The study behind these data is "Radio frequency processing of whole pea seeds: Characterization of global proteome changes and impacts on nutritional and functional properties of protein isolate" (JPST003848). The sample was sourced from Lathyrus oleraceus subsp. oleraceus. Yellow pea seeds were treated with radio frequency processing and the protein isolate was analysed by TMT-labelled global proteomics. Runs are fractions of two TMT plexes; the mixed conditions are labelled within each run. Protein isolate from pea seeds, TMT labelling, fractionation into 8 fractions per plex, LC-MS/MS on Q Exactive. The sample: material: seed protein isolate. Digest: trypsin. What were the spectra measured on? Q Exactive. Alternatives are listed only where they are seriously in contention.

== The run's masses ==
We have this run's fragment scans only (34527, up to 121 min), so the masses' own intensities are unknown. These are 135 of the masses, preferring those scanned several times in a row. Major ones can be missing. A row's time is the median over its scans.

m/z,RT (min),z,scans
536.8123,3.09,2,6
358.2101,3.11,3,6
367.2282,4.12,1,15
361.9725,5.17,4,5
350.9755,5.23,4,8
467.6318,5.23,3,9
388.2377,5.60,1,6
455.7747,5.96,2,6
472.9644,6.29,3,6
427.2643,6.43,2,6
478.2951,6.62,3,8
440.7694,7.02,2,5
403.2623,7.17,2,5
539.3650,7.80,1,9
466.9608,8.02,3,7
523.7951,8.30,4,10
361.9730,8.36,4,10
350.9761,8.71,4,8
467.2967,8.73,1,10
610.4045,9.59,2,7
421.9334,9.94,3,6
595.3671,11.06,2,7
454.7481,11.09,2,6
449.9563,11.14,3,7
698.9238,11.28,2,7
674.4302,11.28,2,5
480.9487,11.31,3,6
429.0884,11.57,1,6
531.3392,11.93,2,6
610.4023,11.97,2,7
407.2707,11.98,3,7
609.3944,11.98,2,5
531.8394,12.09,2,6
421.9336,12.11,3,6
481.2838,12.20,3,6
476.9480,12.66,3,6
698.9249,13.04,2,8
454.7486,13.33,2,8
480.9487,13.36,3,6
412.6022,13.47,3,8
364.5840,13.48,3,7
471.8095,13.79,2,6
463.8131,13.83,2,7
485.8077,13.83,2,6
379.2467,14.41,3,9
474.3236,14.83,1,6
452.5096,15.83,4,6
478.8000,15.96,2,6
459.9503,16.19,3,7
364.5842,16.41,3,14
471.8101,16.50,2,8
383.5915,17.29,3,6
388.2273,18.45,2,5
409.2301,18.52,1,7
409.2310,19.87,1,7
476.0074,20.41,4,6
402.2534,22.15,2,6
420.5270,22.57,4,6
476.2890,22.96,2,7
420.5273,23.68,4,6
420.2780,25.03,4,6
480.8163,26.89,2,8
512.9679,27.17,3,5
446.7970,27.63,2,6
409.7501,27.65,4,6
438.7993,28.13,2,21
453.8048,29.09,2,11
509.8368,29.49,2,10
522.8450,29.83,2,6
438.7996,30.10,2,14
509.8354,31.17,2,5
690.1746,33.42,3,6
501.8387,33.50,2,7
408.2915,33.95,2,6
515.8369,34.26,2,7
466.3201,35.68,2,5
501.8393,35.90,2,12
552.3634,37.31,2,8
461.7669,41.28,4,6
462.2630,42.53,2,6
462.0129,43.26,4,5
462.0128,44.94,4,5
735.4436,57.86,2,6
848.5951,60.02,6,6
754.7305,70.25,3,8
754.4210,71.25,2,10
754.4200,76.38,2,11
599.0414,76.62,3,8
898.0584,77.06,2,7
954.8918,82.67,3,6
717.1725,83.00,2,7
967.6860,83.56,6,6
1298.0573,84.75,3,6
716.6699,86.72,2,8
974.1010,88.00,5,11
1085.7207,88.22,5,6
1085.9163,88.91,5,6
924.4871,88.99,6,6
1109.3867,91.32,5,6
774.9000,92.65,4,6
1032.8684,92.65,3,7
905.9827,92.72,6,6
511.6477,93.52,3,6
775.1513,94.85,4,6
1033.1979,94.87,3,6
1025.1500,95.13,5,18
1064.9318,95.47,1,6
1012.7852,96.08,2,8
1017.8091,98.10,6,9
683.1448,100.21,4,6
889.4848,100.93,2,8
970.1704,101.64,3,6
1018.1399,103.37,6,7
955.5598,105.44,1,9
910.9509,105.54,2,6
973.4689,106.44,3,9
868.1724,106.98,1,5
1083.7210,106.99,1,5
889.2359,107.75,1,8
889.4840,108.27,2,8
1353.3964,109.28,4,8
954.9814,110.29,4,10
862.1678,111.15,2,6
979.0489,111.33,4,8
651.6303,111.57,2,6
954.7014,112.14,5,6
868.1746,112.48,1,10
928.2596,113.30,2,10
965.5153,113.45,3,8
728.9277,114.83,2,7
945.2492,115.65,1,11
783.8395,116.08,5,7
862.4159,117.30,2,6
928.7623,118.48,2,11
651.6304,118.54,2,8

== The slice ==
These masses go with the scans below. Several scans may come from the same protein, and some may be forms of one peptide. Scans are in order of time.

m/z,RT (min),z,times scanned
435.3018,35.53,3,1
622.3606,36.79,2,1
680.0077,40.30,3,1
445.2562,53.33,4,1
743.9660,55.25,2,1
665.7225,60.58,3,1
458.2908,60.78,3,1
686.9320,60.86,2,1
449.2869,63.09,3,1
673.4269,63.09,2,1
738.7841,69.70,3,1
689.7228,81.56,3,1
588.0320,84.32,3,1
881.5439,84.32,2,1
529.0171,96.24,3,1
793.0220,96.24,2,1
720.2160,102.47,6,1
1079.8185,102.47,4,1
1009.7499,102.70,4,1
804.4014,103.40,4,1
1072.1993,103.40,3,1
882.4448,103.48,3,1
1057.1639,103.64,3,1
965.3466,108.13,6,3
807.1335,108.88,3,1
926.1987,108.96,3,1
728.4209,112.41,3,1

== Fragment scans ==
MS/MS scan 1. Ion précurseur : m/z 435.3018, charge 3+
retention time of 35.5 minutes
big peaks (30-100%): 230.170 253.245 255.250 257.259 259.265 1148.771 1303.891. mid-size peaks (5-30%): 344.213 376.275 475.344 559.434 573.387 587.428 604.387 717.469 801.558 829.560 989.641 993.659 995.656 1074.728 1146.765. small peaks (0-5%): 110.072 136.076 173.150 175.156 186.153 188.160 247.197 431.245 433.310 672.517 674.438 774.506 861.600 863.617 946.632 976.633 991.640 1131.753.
Ion assignments: -
Possible identities: unassigned

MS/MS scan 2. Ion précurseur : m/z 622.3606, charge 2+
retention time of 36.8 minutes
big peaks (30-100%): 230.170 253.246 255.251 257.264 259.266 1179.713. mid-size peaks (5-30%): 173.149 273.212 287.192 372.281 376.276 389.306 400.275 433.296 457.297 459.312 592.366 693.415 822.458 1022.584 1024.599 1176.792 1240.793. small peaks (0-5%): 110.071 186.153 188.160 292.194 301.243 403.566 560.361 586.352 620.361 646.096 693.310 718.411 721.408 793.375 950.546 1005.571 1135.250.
Ion assignments:
376.276 y1 +K(tmt)
287.192 b1 +(tmt)-G
400.275 b2 +L
457.297 b3 +G
620.361 b4 +Y
721.408 b5 +T
459.312 y2-64
560.361 y3-64
372.281 a2
592.366 a4
693.415 a5
230.170 intact tag
Possible identities: {"(tmt)-GLGYTM(ox)K(tmt)": 0.90}

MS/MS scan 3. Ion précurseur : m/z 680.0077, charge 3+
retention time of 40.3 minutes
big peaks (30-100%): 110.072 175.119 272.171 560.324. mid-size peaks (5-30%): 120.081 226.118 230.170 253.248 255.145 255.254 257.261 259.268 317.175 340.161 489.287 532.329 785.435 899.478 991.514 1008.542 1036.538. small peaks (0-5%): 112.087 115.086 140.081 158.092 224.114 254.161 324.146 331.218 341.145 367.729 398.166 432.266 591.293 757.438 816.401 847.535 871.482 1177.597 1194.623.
Ion assignments:
175.119 y1 +R
272.171 y2 +P
816.401 y8
331.218 b1 +(tmt)-T
432.266 b2 +T
489.287 b3 +G
560.324 b4 +A
785.435 b6 +PQ
899.478 b7 +N
1036.538 b8 +H
158.092 y1-17
254.161 y2-18
255.145 y2-17
532.329 a4
757.438 a6
871.482 a7
1008.542 a8
226.118 int PQ
324.146 int HW
340.161 int PQN
341.145 int PAGD
110.072 imm. H
112.087 imm. R-17
120.081 imm. F
230.170 intact tag
Possible identities: {"(tmt)-TTGAPQNHWFGPAGDPR": 0.99}

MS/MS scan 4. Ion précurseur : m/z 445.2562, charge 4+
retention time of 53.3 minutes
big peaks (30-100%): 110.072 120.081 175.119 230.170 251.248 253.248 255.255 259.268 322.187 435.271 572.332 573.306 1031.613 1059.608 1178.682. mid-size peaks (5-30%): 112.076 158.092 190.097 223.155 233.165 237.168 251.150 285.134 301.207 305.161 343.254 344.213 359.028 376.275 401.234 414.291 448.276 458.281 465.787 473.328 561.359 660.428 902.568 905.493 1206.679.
Ion assignments:
175.119 y1 +R
322.187 y2 +F
435.271 y3 +L
572.332 y4 +H
343.254 b1 +(tmt)-L
458.281 b2 +D
573.306 b3 +D
465.787 b4^2 +K(tmt)
1059.608 b5 +E
1206.679 b6 +F
158.092 y1-17
305.161 y2-17
1031.613 a5
1178.682 a6
223.155 int HL-28
251.150 int HL
285.134 int FH
110.072 imm. H
120.081 imm. F
230.170 intact tag
Possible identities: {"(tmt)-LDDK(tmt)EFHLFR": 0.99}

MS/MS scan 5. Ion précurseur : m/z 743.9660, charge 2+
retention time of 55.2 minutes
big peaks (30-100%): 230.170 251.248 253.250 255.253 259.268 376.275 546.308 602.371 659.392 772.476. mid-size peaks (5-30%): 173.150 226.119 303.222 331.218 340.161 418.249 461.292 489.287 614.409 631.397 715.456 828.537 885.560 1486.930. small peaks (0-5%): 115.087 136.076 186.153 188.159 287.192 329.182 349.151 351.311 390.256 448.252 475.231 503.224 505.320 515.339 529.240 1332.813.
Ion assignments:
376.275 y1 +K(tmt)
505.320 y2 +E
602.371 y3 +P
715.456 y4 +L
828.537 y5 +L
331.218 b1 +(tmt)-T
418.249 b2 +S
489.287 b3 +A
546.308 b4 +G
659.392 b5 +I
772.476 b6 +L
885.560 b7 +L
303.222 a1
390.256 a2
461.292 a3
631.397 a5
1486.930 parent
329.182 int SAGI
230.170 intact tag
Possible identities: {"(tmt)-TSAGILLPEK(tmt)": 0.99}

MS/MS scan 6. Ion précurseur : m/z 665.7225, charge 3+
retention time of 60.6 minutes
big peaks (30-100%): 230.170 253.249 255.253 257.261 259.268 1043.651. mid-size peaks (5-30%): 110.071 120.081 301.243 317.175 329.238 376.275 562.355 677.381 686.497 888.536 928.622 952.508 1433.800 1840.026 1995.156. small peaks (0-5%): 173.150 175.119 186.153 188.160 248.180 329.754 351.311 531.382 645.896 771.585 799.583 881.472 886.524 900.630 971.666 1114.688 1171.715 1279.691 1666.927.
Ion assignments:
376.275 y1 +K(tmt)
562.355 y2 +W
677.381 y3 +D
881.472 y5 +GF
952.508 y6 +A
1666.927 y10
329.238 b1 +(tmt)-V
686.497 b2 +K(tmt)
799.583 b3 +L
928.622 b4 +E
1043.651 b5 +D
1114.688 b6 +A
1171.715 b7 +G
1433.800 b9 +FD
301.243 a1
771.585 a3
900.630 a4
1995.156 parent
120.081 imm. F
230.170 intact tag
Possible identities: {"(tmt)-VK(tmt)LEDAGFDWK(tmt)": 0.99}

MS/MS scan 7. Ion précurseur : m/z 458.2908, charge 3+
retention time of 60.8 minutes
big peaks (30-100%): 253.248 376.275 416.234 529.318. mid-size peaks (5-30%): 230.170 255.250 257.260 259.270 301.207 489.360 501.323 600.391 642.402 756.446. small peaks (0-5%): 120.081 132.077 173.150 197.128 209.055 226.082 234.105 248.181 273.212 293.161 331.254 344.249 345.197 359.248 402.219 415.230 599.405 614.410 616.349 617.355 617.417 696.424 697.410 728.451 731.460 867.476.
Ion assignments:
376.275 y1 +K(tmt)
489.360 y2 +L
617.417 y3 +Q
731.460 y4 +N
301.207 b1 +(tmt)-A
416.234 b2 +D
529.318 b3 +L
642.402 b4 +L
756.446 b5 +N
359.248 y1-17
599.405 y3-18
600.391 y3-17
867.476 b6-17
273.212 a1
501.323 a3
614.410 a4
728.451 a5
230.170 intact tag
Possible identities: {"(tmt)-ADLLNQLK(tmt)": 0.99}

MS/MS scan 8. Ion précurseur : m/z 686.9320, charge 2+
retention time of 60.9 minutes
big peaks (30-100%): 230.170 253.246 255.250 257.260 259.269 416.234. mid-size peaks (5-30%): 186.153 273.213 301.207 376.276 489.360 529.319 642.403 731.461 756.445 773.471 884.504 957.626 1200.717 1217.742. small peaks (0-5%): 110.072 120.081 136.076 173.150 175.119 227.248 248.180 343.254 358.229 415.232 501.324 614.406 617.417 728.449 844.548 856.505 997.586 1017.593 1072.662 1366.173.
The same neutral mass as scan 7, in a different charge state and at about the same time. Shared peaks include scan 7's b2, b3, b4, b5, y1, y2, y3 and y4.
Ion assignments:
376.276 y1 +K(tmt)
489.360 y2 +L
617.417 y3 +Q
731.461 y4 +N
844.548 y5 +L
957.626 y6 +L
1072.662 y7 +D
301.207 b1 +(tmt)-A
416.234 b2 +D
529.319 b3 +L
642.403 b4 +L
756.445 b5 +N
884.504 b6 +Q
997.586 b7 +L
273.213 a1
501.324 a3
614.406 a4
728.449 a5
856.505 a6
230.170 intact tag
Possible identities: {"(tmt)-ADLLNQLK(tmt)": 0.99}

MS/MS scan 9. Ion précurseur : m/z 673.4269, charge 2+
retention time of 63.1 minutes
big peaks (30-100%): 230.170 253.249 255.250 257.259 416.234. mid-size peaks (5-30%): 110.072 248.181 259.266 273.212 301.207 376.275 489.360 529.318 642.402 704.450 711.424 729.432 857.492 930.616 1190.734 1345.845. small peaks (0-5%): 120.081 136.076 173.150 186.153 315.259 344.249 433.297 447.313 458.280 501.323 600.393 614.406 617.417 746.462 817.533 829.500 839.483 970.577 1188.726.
Ion assignments:
376.275 y1 +K(tmt)
489.360 y2 +L
617.417 y3 +Q
704.450 y4 +S
817.533 y5 +L
930.616 y6 +L
301.207 b1 +(tmt)-A
416.234 b2 +D
529.318 b3 +L
642.402 b4 +L
729.432 b5 +S
857.492 b6 +Q
970.577 b7 +L
600.393 y3-17
711.424 b5-18
839.483 b6-18
273.212 a1
501.323 a3
614.406 a4
829.500 a6
1345.845 parent
230.170 intact tag
Possible identities: {"(tmt)-ADLLSQLK(tmt)": 0.99}

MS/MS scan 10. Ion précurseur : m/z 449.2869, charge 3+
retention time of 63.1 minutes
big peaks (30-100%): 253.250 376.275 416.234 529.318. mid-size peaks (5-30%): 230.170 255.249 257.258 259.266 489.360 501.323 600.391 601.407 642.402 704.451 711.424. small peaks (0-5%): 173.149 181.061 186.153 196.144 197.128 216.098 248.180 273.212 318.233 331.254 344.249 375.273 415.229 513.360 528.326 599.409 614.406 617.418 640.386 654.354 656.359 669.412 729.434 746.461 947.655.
The same neutral mass as scan 9, in a different charge state and at about the same time. Recurring here: scan 9's b2, b3, b4, b5, y1, y2, y3 and y4.
Ion assignments:
376.275 y1 +K(tmt)
489.360 y2 +L
617.418 y3 +Q
704.451 y4 +S
416.234 b2 +(tmt)-AD
529.318 b3 +L
642.402 b4 +L
729.434 b5 +S
599.409 y3-18
600.391 y3-17
711.424 b5-18
273.212 a1
501.323 a3
614.406 a4
216.098 int SQ
230.170 intact tag
Possible identities: {"(tmt)-ADLLSQLK(tmt)": 0.99}

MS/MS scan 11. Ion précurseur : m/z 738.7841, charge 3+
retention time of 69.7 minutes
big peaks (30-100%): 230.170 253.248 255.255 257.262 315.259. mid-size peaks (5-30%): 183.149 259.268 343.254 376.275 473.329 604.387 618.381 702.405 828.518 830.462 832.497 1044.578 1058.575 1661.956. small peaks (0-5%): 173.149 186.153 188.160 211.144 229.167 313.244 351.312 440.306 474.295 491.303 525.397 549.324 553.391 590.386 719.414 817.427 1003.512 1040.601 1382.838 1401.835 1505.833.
Ion assignments:
376.275 y1 +K(tmt)
491.303 y2 +D
604.387 y3 +I
719.414 y4 +D
832.497 y5 +I
1044.578 y7 +PD
1401.835 y8 +K(tmt)
1661.956 y10 +PY
343.254 b1 +(tmt)-I
440.306 b2 +P
553.391 b3 +I
1382.838 b8
315.259 a1
525.397 a3
618.381 int PYK(tmt)
828.518 int PIPYK(tmt)
830.462 int PYK(tmt)PD
230.170 intact tag
Possible identities: {"(tmt)-IPIPYK(tmt)PDIDIDK(tmt)": 0.99}

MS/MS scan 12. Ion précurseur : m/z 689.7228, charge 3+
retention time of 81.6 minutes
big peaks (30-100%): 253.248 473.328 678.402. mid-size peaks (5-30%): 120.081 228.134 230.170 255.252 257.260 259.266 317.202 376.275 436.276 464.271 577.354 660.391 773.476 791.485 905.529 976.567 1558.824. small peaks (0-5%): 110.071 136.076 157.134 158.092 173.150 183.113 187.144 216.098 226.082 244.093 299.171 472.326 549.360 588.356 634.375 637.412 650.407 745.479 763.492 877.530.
Ion assignments:
376.275 y1 +K(tmt)
473.328 y2 +P
588.356 y3 +D
317.202 b1 +(tmt)-S
464.271 b2 +F
577.354 b3 +L
678.402 b4 +T
791.485 b5 +L
905.529 b6 +N
976.567 b7 +A
660.391 b4-18
773.476 b5-18
436.276 a2
549.360 a3
650.407 a4
763.492 a5
877.530 a6
216.098 int NE-28
226.082 int NE-18
228.134 int LN
244.093 int NE
299.171 int LNA
120.081 imm. F
230.170 intact tag
Possible identities: {"(tmt)-SFLTLNALNEFDPK(tmt)": 0.99}

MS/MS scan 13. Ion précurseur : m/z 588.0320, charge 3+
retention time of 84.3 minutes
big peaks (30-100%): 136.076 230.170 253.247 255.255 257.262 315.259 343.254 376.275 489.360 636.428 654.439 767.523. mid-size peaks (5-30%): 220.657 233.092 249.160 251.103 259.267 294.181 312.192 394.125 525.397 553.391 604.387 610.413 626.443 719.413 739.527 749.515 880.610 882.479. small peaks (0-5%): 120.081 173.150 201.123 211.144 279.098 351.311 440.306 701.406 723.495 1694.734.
Ion assignments:
376.275 y1 +K(tmt)
489.360 y2 +I
604.387 y3 +D
719.413 y4 +D
882.479 y5 +Y
343.254 b1 +(tmt)-I
440.306 b2 +P
553.391 b3 +L
654.439 b4 +T
767.523 b5 +L
880.610 b6 +I
294.181 y3-17^2
701.406 y4-18
636.428 b4-18
749.515 b5-18
315.259 a1
525.397 a3
626.443 a4
739.527 a5
211.144 int PL
251.103 int YD-28
279.098 int YD
312.192 int PLT
394.125 int YDD
136.076 imm. Y
230.170 intact tag
Possible identities: {"(tmt)-IPLTLIYDDIK(tmt)": 0.99}

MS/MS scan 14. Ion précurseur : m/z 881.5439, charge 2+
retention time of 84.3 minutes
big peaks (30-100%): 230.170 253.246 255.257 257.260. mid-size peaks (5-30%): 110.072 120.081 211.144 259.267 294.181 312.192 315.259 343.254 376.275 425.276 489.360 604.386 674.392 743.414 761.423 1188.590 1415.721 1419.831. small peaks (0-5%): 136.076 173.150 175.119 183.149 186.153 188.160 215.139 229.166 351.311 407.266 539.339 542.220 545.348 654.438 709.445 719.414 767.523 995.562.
The same neutral mass as scan 13, at another charge and at about the same time. Recurring here: that scan's b1, b4, b5, y1, y2, y3 and y4.
Ion assignments:
376.275 y1 +K(tmt)
489.360 y2 +I
604.386 y3 +D
719.414 y4 +D
995.562 y6 +IY
1419.831 y10
343.254 b1 +(tmt)-I
654.438 b4 +PLT
767.523 b5 +L
315.259 a1
294.181 int PLT-18
312.192 int PLT
425.276 int PLTL
136.076 imm. Y
230.170 intact tag
Possible identities: {"(tmt)-IPLTLIYDDIK(tmt)": 0.99}

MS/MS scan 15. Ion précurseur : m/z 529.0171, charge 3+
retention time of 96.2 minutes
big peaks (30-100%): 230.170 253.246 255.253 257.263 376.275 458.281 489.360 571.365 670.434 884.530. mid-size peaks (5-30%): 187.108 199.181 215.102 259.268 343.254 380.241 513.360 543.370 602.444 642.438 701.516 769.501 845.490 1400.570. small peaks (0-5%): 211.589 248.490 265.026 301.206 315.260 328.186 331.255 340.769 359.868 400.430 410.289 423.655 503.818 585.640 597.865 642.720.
Ion assignments:
376.275 y1 +K(tmt)
489.360 y2 +I
602.444 y3 +L
701.516 y4 +V
343.254 b1 +(tmt)-I
458.281 b2 +D
571.365 b3 +L
670.434 b4 +V
769.501 b5 +V
884.530 b6 +D
315.260 a1
543.370 a3
642.438 a4
187.108 int VD-28
215.102 int VD
328.186 int DLV
230.170 intact tag
Possible identities: {"(tmt)-IDLVVDVLIK(tmt)": 0.99}

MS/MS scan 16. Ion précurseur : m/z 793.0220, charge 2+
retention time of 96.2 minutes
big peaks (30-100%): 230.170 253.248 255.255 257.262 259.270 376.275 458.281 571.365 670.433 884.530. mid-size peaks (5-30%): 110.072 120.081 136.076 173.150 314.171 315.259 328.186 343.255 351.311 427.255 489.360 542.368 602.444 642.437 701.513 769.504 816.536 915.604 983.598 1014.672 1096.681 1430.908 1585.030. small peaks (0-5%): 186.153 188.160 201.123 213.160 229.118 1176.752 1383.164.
Same neutral mass as scan 15, at another charge and at about the same time. Shared peaks include that scan's b3, b4, b5, b6, y1, y2, y3 and y4.
Ion assignments:
376.275 y1 +K(tmt)
489.360 y2 +I
602.444 y3 +L
701.513 y4 +V
816.536 y5 +D
915.604 y6 +V
1014.672 y7 +V
343.255 b1 +(tmt)-I
458.281 b2 +D
571.365 b3 +L
670.433 b4 +V
769.504 b5 +V
884.530 b6 +D
983.598 b7 +V
1096.681 b8 +L
315.259 a1
642.437 a4
1585.030 parent
201.123 int DL-28
213.160 int LV
229.118 int DL
314.171 int VVD
328.186 int DLV
427.255 int DLVV
230.170 intact tag
Possible identities: {"(tmt)-IDLVVDVLIK(tmt)": 0.99}

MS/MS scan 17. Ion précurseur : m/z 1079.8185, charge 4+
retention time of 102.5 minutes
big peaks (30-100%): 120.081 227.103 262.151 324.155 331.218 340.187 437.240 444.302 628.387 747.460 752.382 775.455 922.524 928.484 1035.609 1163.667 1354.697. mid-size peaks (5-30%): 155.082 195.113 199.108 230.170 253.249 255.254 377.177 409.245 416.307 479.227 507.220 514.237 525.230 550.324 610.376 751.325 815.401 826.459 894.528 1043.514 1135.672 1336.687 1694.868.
Ion assignments:
262.151 y2 +SR
377.177 y3 +D
514.237 y4 +H
815.401 y7 +STL
928.484 y8 +L
1043.514 y9 +D
1354.697 y12 +PTI
331.218 b1 +(tmt)-T
444.302 b2 +I
628.387 b4 +PS
775.455 b5 +F
922.524 b6 +F
1035.609 b7 +I
1163.667 b8 +Q
1336.687 y12-18
610.376 b4-18
416.307 a2
747.460 a5
894.528 a6
1135.672 a8
155.082 int PG
195.113 int PP
199.108 int PT
227.103 int PE
324.155 int PPE
340.187 int PEI
437.240 int PPEI
479.227 int PSFF
525.230 int PGSGPE
550.324 int PPEIL
120.081 imm. F
230.170 intact tag
Possible identities: {"(tmt)-TIPSFFIQPPEILSDLAPGSGPEPEIPTIDLSTLHDSR": 0.90}

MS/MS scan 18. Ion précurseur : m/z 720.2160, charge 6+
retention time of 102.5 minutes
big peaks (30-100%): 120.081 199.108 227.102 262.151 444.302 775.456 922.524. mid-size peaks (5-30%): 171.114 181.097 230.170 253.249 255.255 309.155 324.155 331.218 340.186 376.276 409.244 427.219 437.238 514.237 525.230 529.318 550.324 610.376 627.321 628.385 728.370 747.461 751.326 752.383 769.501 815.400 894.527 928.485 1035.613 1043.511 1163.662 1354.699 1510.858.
Same neutral mass as scan 17, at another charge and at about the same time. The peaks in common include that scan's b7, b8, y2, y4, y7, y8, y9 and y12.
Ion assignments:
262.151 y2 +SR
514.237 y4 +HD
627.321 y5 +L
728.370 y6 +T
815.400 y7 +S
928.485 y8 +L
1043.511 y9 +D
1354.699 y12 +PTI
331.218 b1 +(tmt)-T
444.302 b2 +I
628.385 b4 +PS
775.456 b5 +F
922.524 b6 +F
1035.613 b7 +I
1163.662 b8 +Q
610.376 b4-18
747.461 a5
894.527 a6
171.114 int PT-28
181.097 int PT-18
199.108 int PT
227.102 int PE
324.155 int PPE
340.186 int PEI
427.219 int PTID
437.238 int PPEI
525.230 int PGSGPE
550.324 int PPEIL
120.081 imm. F
230.170 intact tag
Possible identities: {"(tmt)-TIPSFFIQPPEILSDLAPGSGPEPEIPTIDLSTLHDSR": 0.90}

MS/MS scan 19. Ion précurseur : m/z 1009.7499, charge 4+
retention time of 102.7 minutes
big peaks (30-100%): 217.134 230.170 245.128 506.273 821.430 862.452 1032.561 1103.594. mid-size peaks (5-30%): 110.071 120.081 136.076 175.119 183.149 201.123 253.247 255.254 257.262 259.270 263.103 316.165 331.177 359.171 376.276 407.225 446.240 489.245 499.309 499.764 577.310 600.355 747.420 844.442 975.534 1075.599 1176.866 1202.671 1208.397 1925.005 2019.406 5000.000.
Ion assignments:
175.119 y1 +R
506.273 y4 +PFS
577.310 y5 +A
821.430 y7 +PF
499.309 b3 +(tmt)-PTA
600.355 b4 +T
747.420 b5 +F
862.452 b6 +D
975.534 b7 +L
1032.561 b8 +G
1103.594 b9 +A
1202.671 b10 +V
489.245 y4-17
844.442 b6-18
1075.599 a9
217.134 int PF-28
245.128 int PF
263.103 int FD
316.165 int PFA
359.171 int PFN
120.081 imm. F
230.170 intact tag
Possible identities: {"(tmt)-PTATFDLGAVPFNPDGWGPLESTADDTNVPFAPFSR": 0.90}

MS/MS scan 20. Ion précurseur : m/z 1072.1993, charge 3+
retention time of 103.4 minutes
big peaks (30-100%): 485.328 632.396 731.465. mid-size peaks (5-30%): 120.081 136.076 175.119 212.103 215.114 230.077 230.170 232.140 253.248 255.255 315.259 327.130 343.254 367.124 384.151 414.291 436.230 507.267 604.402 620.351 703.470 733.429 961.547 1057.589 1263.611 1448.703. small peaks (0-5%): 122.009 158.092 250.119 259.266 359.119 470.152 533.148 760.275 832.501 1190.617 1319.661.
Ion assignments:
175.119 y1 +R
232.140 y2 +G
436.230 y4 +GF
507.267 y5 +A
620.351 y6 +I
733.429 y7 +L
832.501 y8 +V
961.547 y9 +E
1190.617 y11 +ND
1319.661 y12 +E
1448.703 y13 +E
343.254 b1 +[+229.1629]-I
414.291 b2 +A
485.328 b3 +A
632.396 b4 +F
731.465 b5 +V
1057.589 b8 +PND
1263.611 b10 +GC[+45.9877]
158.092 y1-17
215.114 y2-17
315.259 a1
604.402 a4
703.470 a5
212.103 int PN
230.077 int ND
327.130 int PND
359.119 int END
384.151 int PNDG
533.148 int PNDGC[+45.9877]
120.081 imm. F
136.076 imm. Y
230.170 intact tag
Possible identities: {"[+229.1629]-IAAFVPNDGC[+45.9877]LNYIEENDEVLIAGFGR": 0.90}

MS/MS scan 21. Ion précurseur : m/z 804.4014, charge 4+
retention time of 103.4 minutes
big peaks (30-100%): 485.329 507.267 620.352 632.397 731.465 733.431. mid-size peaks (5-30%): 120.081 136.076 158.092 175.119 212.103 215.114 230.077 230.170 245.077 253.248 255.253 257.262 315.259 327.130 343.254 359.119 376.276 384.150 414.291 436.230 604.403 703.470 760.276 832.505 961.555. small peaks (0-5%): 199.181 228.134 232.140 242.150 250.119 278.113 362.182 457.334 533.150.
The same neutral mass as scan 20, in a different charge state and at about the same time. The peaks in common include that scan's y1, y2, y4, y5, y6, y7, y8 and y9.
Ion assignments:
175.119 y1 +R
232.140 y2 +G
436.230 y4 +GF
507.267 y5 +A
620.352 y6 +I
733.431 y7 +L
832.505 y8 +V
961.555 y9 +E
343.254 b1 +[+229.1629]-I
414.291 b2 +A
485.329 b3 +A
632.397 b4 +F
731.465 b5 +V
158.092 y1-17
215.114 y2-17
362.182 y3-17
315.259 a1
457.334 a3
604.403 a4
703.470 a5
212.103 int PN
228.134 int LN
230.077 int ND
242.150 int IAG
245.077 int DE
250.119 int NY-28
278.113 int NY
327.130 int PND
359.119 int END
384.150 int PNDG
533.150 int PNDGC[+45.9877]
120.081 imm. F
136.076 imm. Y
230.170 intact tag
Possible identities: {"[+229.1629]-IAAFVPNDGC[+45.9877]LNYIEENDEVLIAGFGR": 0.90}

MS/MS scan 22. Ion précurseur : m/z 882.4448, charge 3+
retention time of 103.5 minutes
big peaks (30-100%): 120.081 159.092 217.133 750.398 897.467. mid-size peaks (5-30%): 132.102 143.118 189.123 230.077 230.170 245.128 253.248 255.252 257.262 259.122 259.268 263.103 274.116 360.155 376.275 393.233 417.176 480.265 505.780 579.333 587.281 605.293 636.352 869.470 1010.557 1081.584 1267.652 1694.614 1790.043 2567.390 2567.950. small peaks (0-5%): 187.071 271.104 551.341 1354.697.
Ion assignments:
132.102 y1 +L
189.123 y2 +G
605.293 y6
393.233 b1 +(tmt)-Y
480.265 b2 +S
579.333 b3 +V
636.352 b4 +G
750.398 b5 +N
897.467 b6 +F
1010.557 b7 +L
1081.584 b8 +A
1267.652 b10 +GE
587.281 y6-18
551.341 a3
869.470 a6
187.071 int GE
217.133 int PF-28
230.077 int DGG
245.128 int PF
263.103 int FD
274.116 int SW
360.155 int PFD
417.176 int PFDG
120.081 imm. F
159.092 imm. W
230.170 intact tag
Possible identities: {"(tmt)-YSVGNFLAGESWISGSGVPFDGGL": 0.99}

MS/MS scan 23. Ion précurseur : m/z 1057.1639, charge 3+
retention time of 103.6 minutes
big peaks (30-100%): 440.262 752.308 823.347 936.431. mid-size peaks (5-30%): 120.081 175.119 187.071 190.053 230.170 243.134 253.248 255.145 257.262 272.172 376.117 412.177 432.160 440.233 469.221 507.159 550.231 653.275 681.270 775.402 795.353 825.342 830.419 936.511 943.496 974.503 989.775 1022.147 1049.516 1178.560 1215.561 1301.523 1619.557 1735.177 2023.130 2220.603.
Ion assignments:
175.119 y1 +R
272.172 y2 +P
440.262 y4 +PA
830.419 y7 +QFD
943.496 y8 +L
550.231 b3 +[+229.1629]-C[+45.9877]GN
681.270 b4 +M
752.308 b5 +A
823.347 b6 +A
936.431 b7 +I
1049.516 b8 +L
1178.560 b9 +E
255.145 y2-17
653.275 a4
795.353 a6
187.071 int GE
243.134 int LE
120.081 imm. F
230.170 intact tag
Possible identities: {"[+229.1629]-C[+45.9877]GNMAAILEIGENMDQNFLQFDPAPR": 0.90}

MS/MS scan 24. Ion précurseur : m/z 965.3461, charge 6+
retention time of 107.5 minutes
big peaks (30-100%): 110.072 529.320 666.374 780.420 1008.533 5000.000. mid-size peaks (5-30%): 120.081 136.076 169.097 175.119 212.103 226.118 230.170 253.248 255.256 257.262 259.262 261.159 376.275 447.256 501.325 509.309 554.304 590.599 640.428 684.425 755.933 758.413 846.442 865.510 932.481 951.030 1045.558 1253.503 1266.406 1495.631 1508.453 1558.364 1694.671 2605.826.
Ion assignments: -
Possible identities: no reliable match

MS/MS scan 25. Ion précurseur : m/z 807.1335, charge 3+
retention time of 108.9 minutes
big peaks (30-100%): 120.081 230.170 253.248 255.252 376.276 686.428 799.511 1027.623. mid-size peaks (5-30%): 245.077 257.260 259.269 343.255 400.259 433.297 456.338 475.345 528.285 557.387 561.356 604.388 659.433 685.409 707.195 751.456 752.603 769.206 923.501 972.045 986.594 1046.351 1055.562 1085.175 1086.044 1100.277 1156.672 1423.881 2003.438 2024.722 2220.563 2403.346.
Ion assignments:
376.276 y1 +K(tmt)
475.345 y2 +V
604.388 y3 +E
751.456 y4 +F
923.501 y6 +GD
343.255 b1 +(tmt)-I
456.338 b2 +L
557.387 b3 +T
686.428 b4 +E
799.511 b5 +L
1027.623 b7 +LD
1156.672 b8 +E
245.077 int DE
120.081 imm. F
230.170 intact tag
Possible identities: {"(tmt)-ILTELLDELNIGDFEVK(tmt)": 0.99}

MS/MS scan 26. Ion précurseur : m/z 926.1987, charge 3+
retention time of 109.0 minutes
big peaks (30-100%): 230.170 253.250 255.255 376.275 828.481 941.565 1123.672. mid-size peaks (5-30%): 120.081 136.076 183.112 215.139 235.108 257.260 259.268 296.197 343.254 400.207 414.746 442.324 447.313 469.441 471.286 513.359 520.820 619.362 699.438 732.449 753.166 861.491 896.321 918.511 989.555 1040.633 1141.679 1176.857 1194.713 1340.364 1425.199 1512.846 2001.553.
Ion assignments:
376.275 y1 +K(tmt)
619.362 y3 +NE
732.449 y4 +L
861.491 y5 +E
918.511 y6 +G
989.555 y7 +A
343.254 b1 +(tmt)-I
442.324 b2 +V
513.359 b3 +A
699.438 b4 +W
828.481 b5 +E
941.565 b6 +L
1040.633 b7 +V
1141.679 b8 +T
1123.672 b8-18
1194.713 b9-18
235.108 int AY
136.076 imm. Y
230.170 intact tag
Possible identities: {"(tmt)-IVAWELVTAYAVLEAGELNEK(tmt)": 0.90}

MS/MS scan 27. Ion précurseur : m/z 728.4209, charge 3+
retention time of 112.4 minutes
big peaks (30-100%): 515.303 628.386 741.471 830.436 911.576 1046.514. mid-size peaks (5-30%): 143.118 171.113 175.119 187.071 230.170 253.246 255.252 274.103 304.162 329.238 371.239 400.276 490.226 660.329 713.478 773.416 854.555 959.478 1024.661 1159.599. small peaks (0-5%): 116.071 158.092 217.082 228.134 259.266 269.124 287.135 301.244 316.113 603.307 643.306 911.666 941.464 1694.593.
Ion assignments:
175.119 y1 +R
304.162 y2 +E
490.226 y4 +GE
603.307 y5 +L
660.329 y6 +G
773.416 y7 +L
830.436 y8 +G
959.478 y9 +E
1046.514 y10 +S
1159.599 y11 +L
329.238 b1 +(tmt)-V
400.276 b2 +A
515.303 b3 +D
628.386 b4 +I
741.471 b5 +L
854.555 b6 +L
911.576 b7 +G
1024.661 b8 +L
158.092 y1-17
287.135 y2-17
643.306 y6-17
941.464 y9-18
301.244 a1
713.478 a5
143.118 int LG-28
171.113 int LG
187.071 int AD
217.082 int SE
228.134 int GLG
274.103 int SEG
316.113 int GEE
230.170 intact tag
Possible identities: {"(tmt)-VADILLGLLSEGLGLGEER": 0.99}

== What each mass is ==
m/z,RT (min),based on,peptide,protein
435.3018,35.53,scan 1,unlabelled,-
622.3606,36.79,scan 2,(tmt)-GLGYTM(ox)K(tmt),Water stress and hypersensitive response domain-containing protein (A0A9D4Y7M1)
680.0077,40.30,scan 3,(tmt)-TTGAPQNHWFGPAGDPR,Aldehyde dehydrogenase domain-containing protein (A0A9D5ASE6)
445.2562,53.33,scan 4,(tmt)-LDDK(tmt)EFHLFR,Protein groES (A0A9D4VQW3)
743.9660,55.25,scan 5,(tmt)-TSAGILLPEK(tmt),Protein groES (A0A9D4VQW3)
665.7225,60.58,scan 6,(tmt)-VK(tmt)LEDAGFDWK(tmt),Aldehyde dehydrogenase domain-containing protein (A0A9D5ASE6)
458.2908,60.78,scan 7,(tmt)-ADLLNQLK(tmt),60S ribosomal protein L35 (A0A9D5A7H5)
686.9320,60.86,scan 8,(tmt)-ADLLNQLK(tmt),60S ribosomal protein L35 (A0A9D5A7H5)
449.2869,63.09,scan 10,(tmt)-ADLLSQLK(tmt),a variant or close relative of 60S ribosomal protein L35 (A0A9D5A7H5)
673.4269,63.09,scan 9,(tmt)-ADLLSQLK(tmt),a variant or close relative of 60S ribosomal protein L35 (A0A9D5A7H5)
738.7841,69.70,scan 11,(tmt)-IPIPYK(tmt)PDIDIDK(tmt),Water stress and hypersensitive response domain-containing protein (A0A9D4Y7M1)
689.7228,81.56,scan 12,(tmt)-SFLTLNALNEFDPK(tmt),Eukaryotic translation initiation factor 3 subunit D (A0A9D4XPX7)
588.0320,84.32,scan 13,(tmt)-IPLTLIYDDIK(tmt),Water stress and hypersensitive response domain-containing protein (A0A9D4Y7M1)
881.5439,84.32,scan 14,(tmt)-IPLTLIYDDIK(tmt),Water stress and hypersensitive response domain-containing protein (A0A9D4Y7M1)
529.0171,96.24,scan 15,(tmt)-IDLVVDVLIK(tmt),Water stress and hypersensitive response domain-containing protein (A0A9D4Y7M1)
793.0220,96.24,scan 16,(tmt)-IDLVVDVLIK(tmt),Water stress and hypersensitive response domain-containing protein (A0A9D4Y7M1)
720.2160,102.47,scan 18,(tmt)-TIPSFFIQPPEILSDLAPGSGPEPEIPTIDLSTLHDSR,Fe2OG dioxygenase domain-containing protein (A0A9D4W1Y6)
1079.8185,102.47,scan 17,(tmt)-TIPSFFIQPPEILSDLAPGSGPEPEIPTIDLSTLHDSR,Fe2OG dioxygenase domain-containing protein (A0A9D4W1Y6)
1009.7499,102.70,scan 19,(tmt)-PTATFDLGAVPFNPDGWGPLESTADDTNVPFAPFSR,Eukaryotic translation initiation factor 3 subunit D (A0A9D4XPX7)
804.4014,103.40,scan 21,[+229.1629]-IAAFVPNDGC[+45.9877]LNYIEENDEVLIAGFGR,Ribosomal 40S subunit protein S23B (A0A9D5B0Y2)
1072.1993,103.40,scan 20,[+229.1629]-IAAFVPNDGC[+45.9877]LNYIEENDEVLIAGFGR,Ribosomal 40S subunit protein S23B (A0A9D5B0Y2)
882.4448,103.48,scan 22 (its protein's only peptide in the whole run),(tmt)-YSVGNFLAGESWISGSGVPFDGGL,a variant or close relative of Pectinesterase (A0A9D4VGH9) (rests on one peptide)
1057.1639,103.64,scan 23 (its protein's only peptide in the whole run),[+229.1629]-C[+45.9877]GNMAAILEIGENMDQNFLQFDPAPR,Serine/threonine-protein phosphatase (A0A9D4YCY2) (rests on one peptide)
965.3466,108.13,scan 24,unlabelled,-
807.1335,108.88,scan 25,(tmt)-ILTELLDELNIGDFEVK(tmt),phenylalanine ammonia-lyase (A0A9D4W4V8)
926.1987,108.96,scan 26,(tmt)-IVAWELVTAYAVLEAGELNEK(tmt),phenylalanine ammonia-lyase (A0A9D4W4V8)
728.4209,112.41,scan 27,(tmt)-VADILLGLLSEGLGLGEER,Fe2OG dioxygenase domain-containing protein (A0A9D4W1Y6)

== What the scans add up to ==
- Scans 2, 11, 13, 14, 15 and 16: 4 peptides of Water stress and hypersensitive response domain-containing protein (KIW84_020624, A0A9D4Y7M1). These scans cover residues 74-83, 127-137, 177-189 and 274-280 of its 321 residues.
- Scans 3 and 6: 2 peptides of Aldehyde dehydrogenase domain-containing protein (KIW84_041706, A0A9D5ASE6). These scans cover residues 297-307 and 502-518 of its 555 residues.
- Scans 4 and 5: 2 peptides of Protein groES (KIW84_073325, A0A9D4VQW3). These scans cover residues 23-32 and 78-87 of its 97 residues.
- Scans 7, 8, 9 and 10: 2 peptides of 60S ribosomal protein L35 (KIW84_061856, A0A9D5A7H5) or of its close relatives.
- Scans 12 and 19: 2 peptides of Eukaryotic translation initiation factor 3 subunit D (KIW84_030647, A0A9D4XPX7). These scans cover residues 12-47 and 386-399 of its 570 residues.
- Scans 17, 18 and 27: 2 peptides of Fe2OG dioxygenase domain-containing protein (KIW84_061262, A0A9D4W1Y6). These scans cover residues 40-77 and 188-206 of its 364 residues.
- Scans 25 and 26: 2 peptides of phenylalanine ammonia-lyase (KIW84_062289, A0A9D4W4V8). These scans cover residues 325-345 and 564-580 of its 739 residues.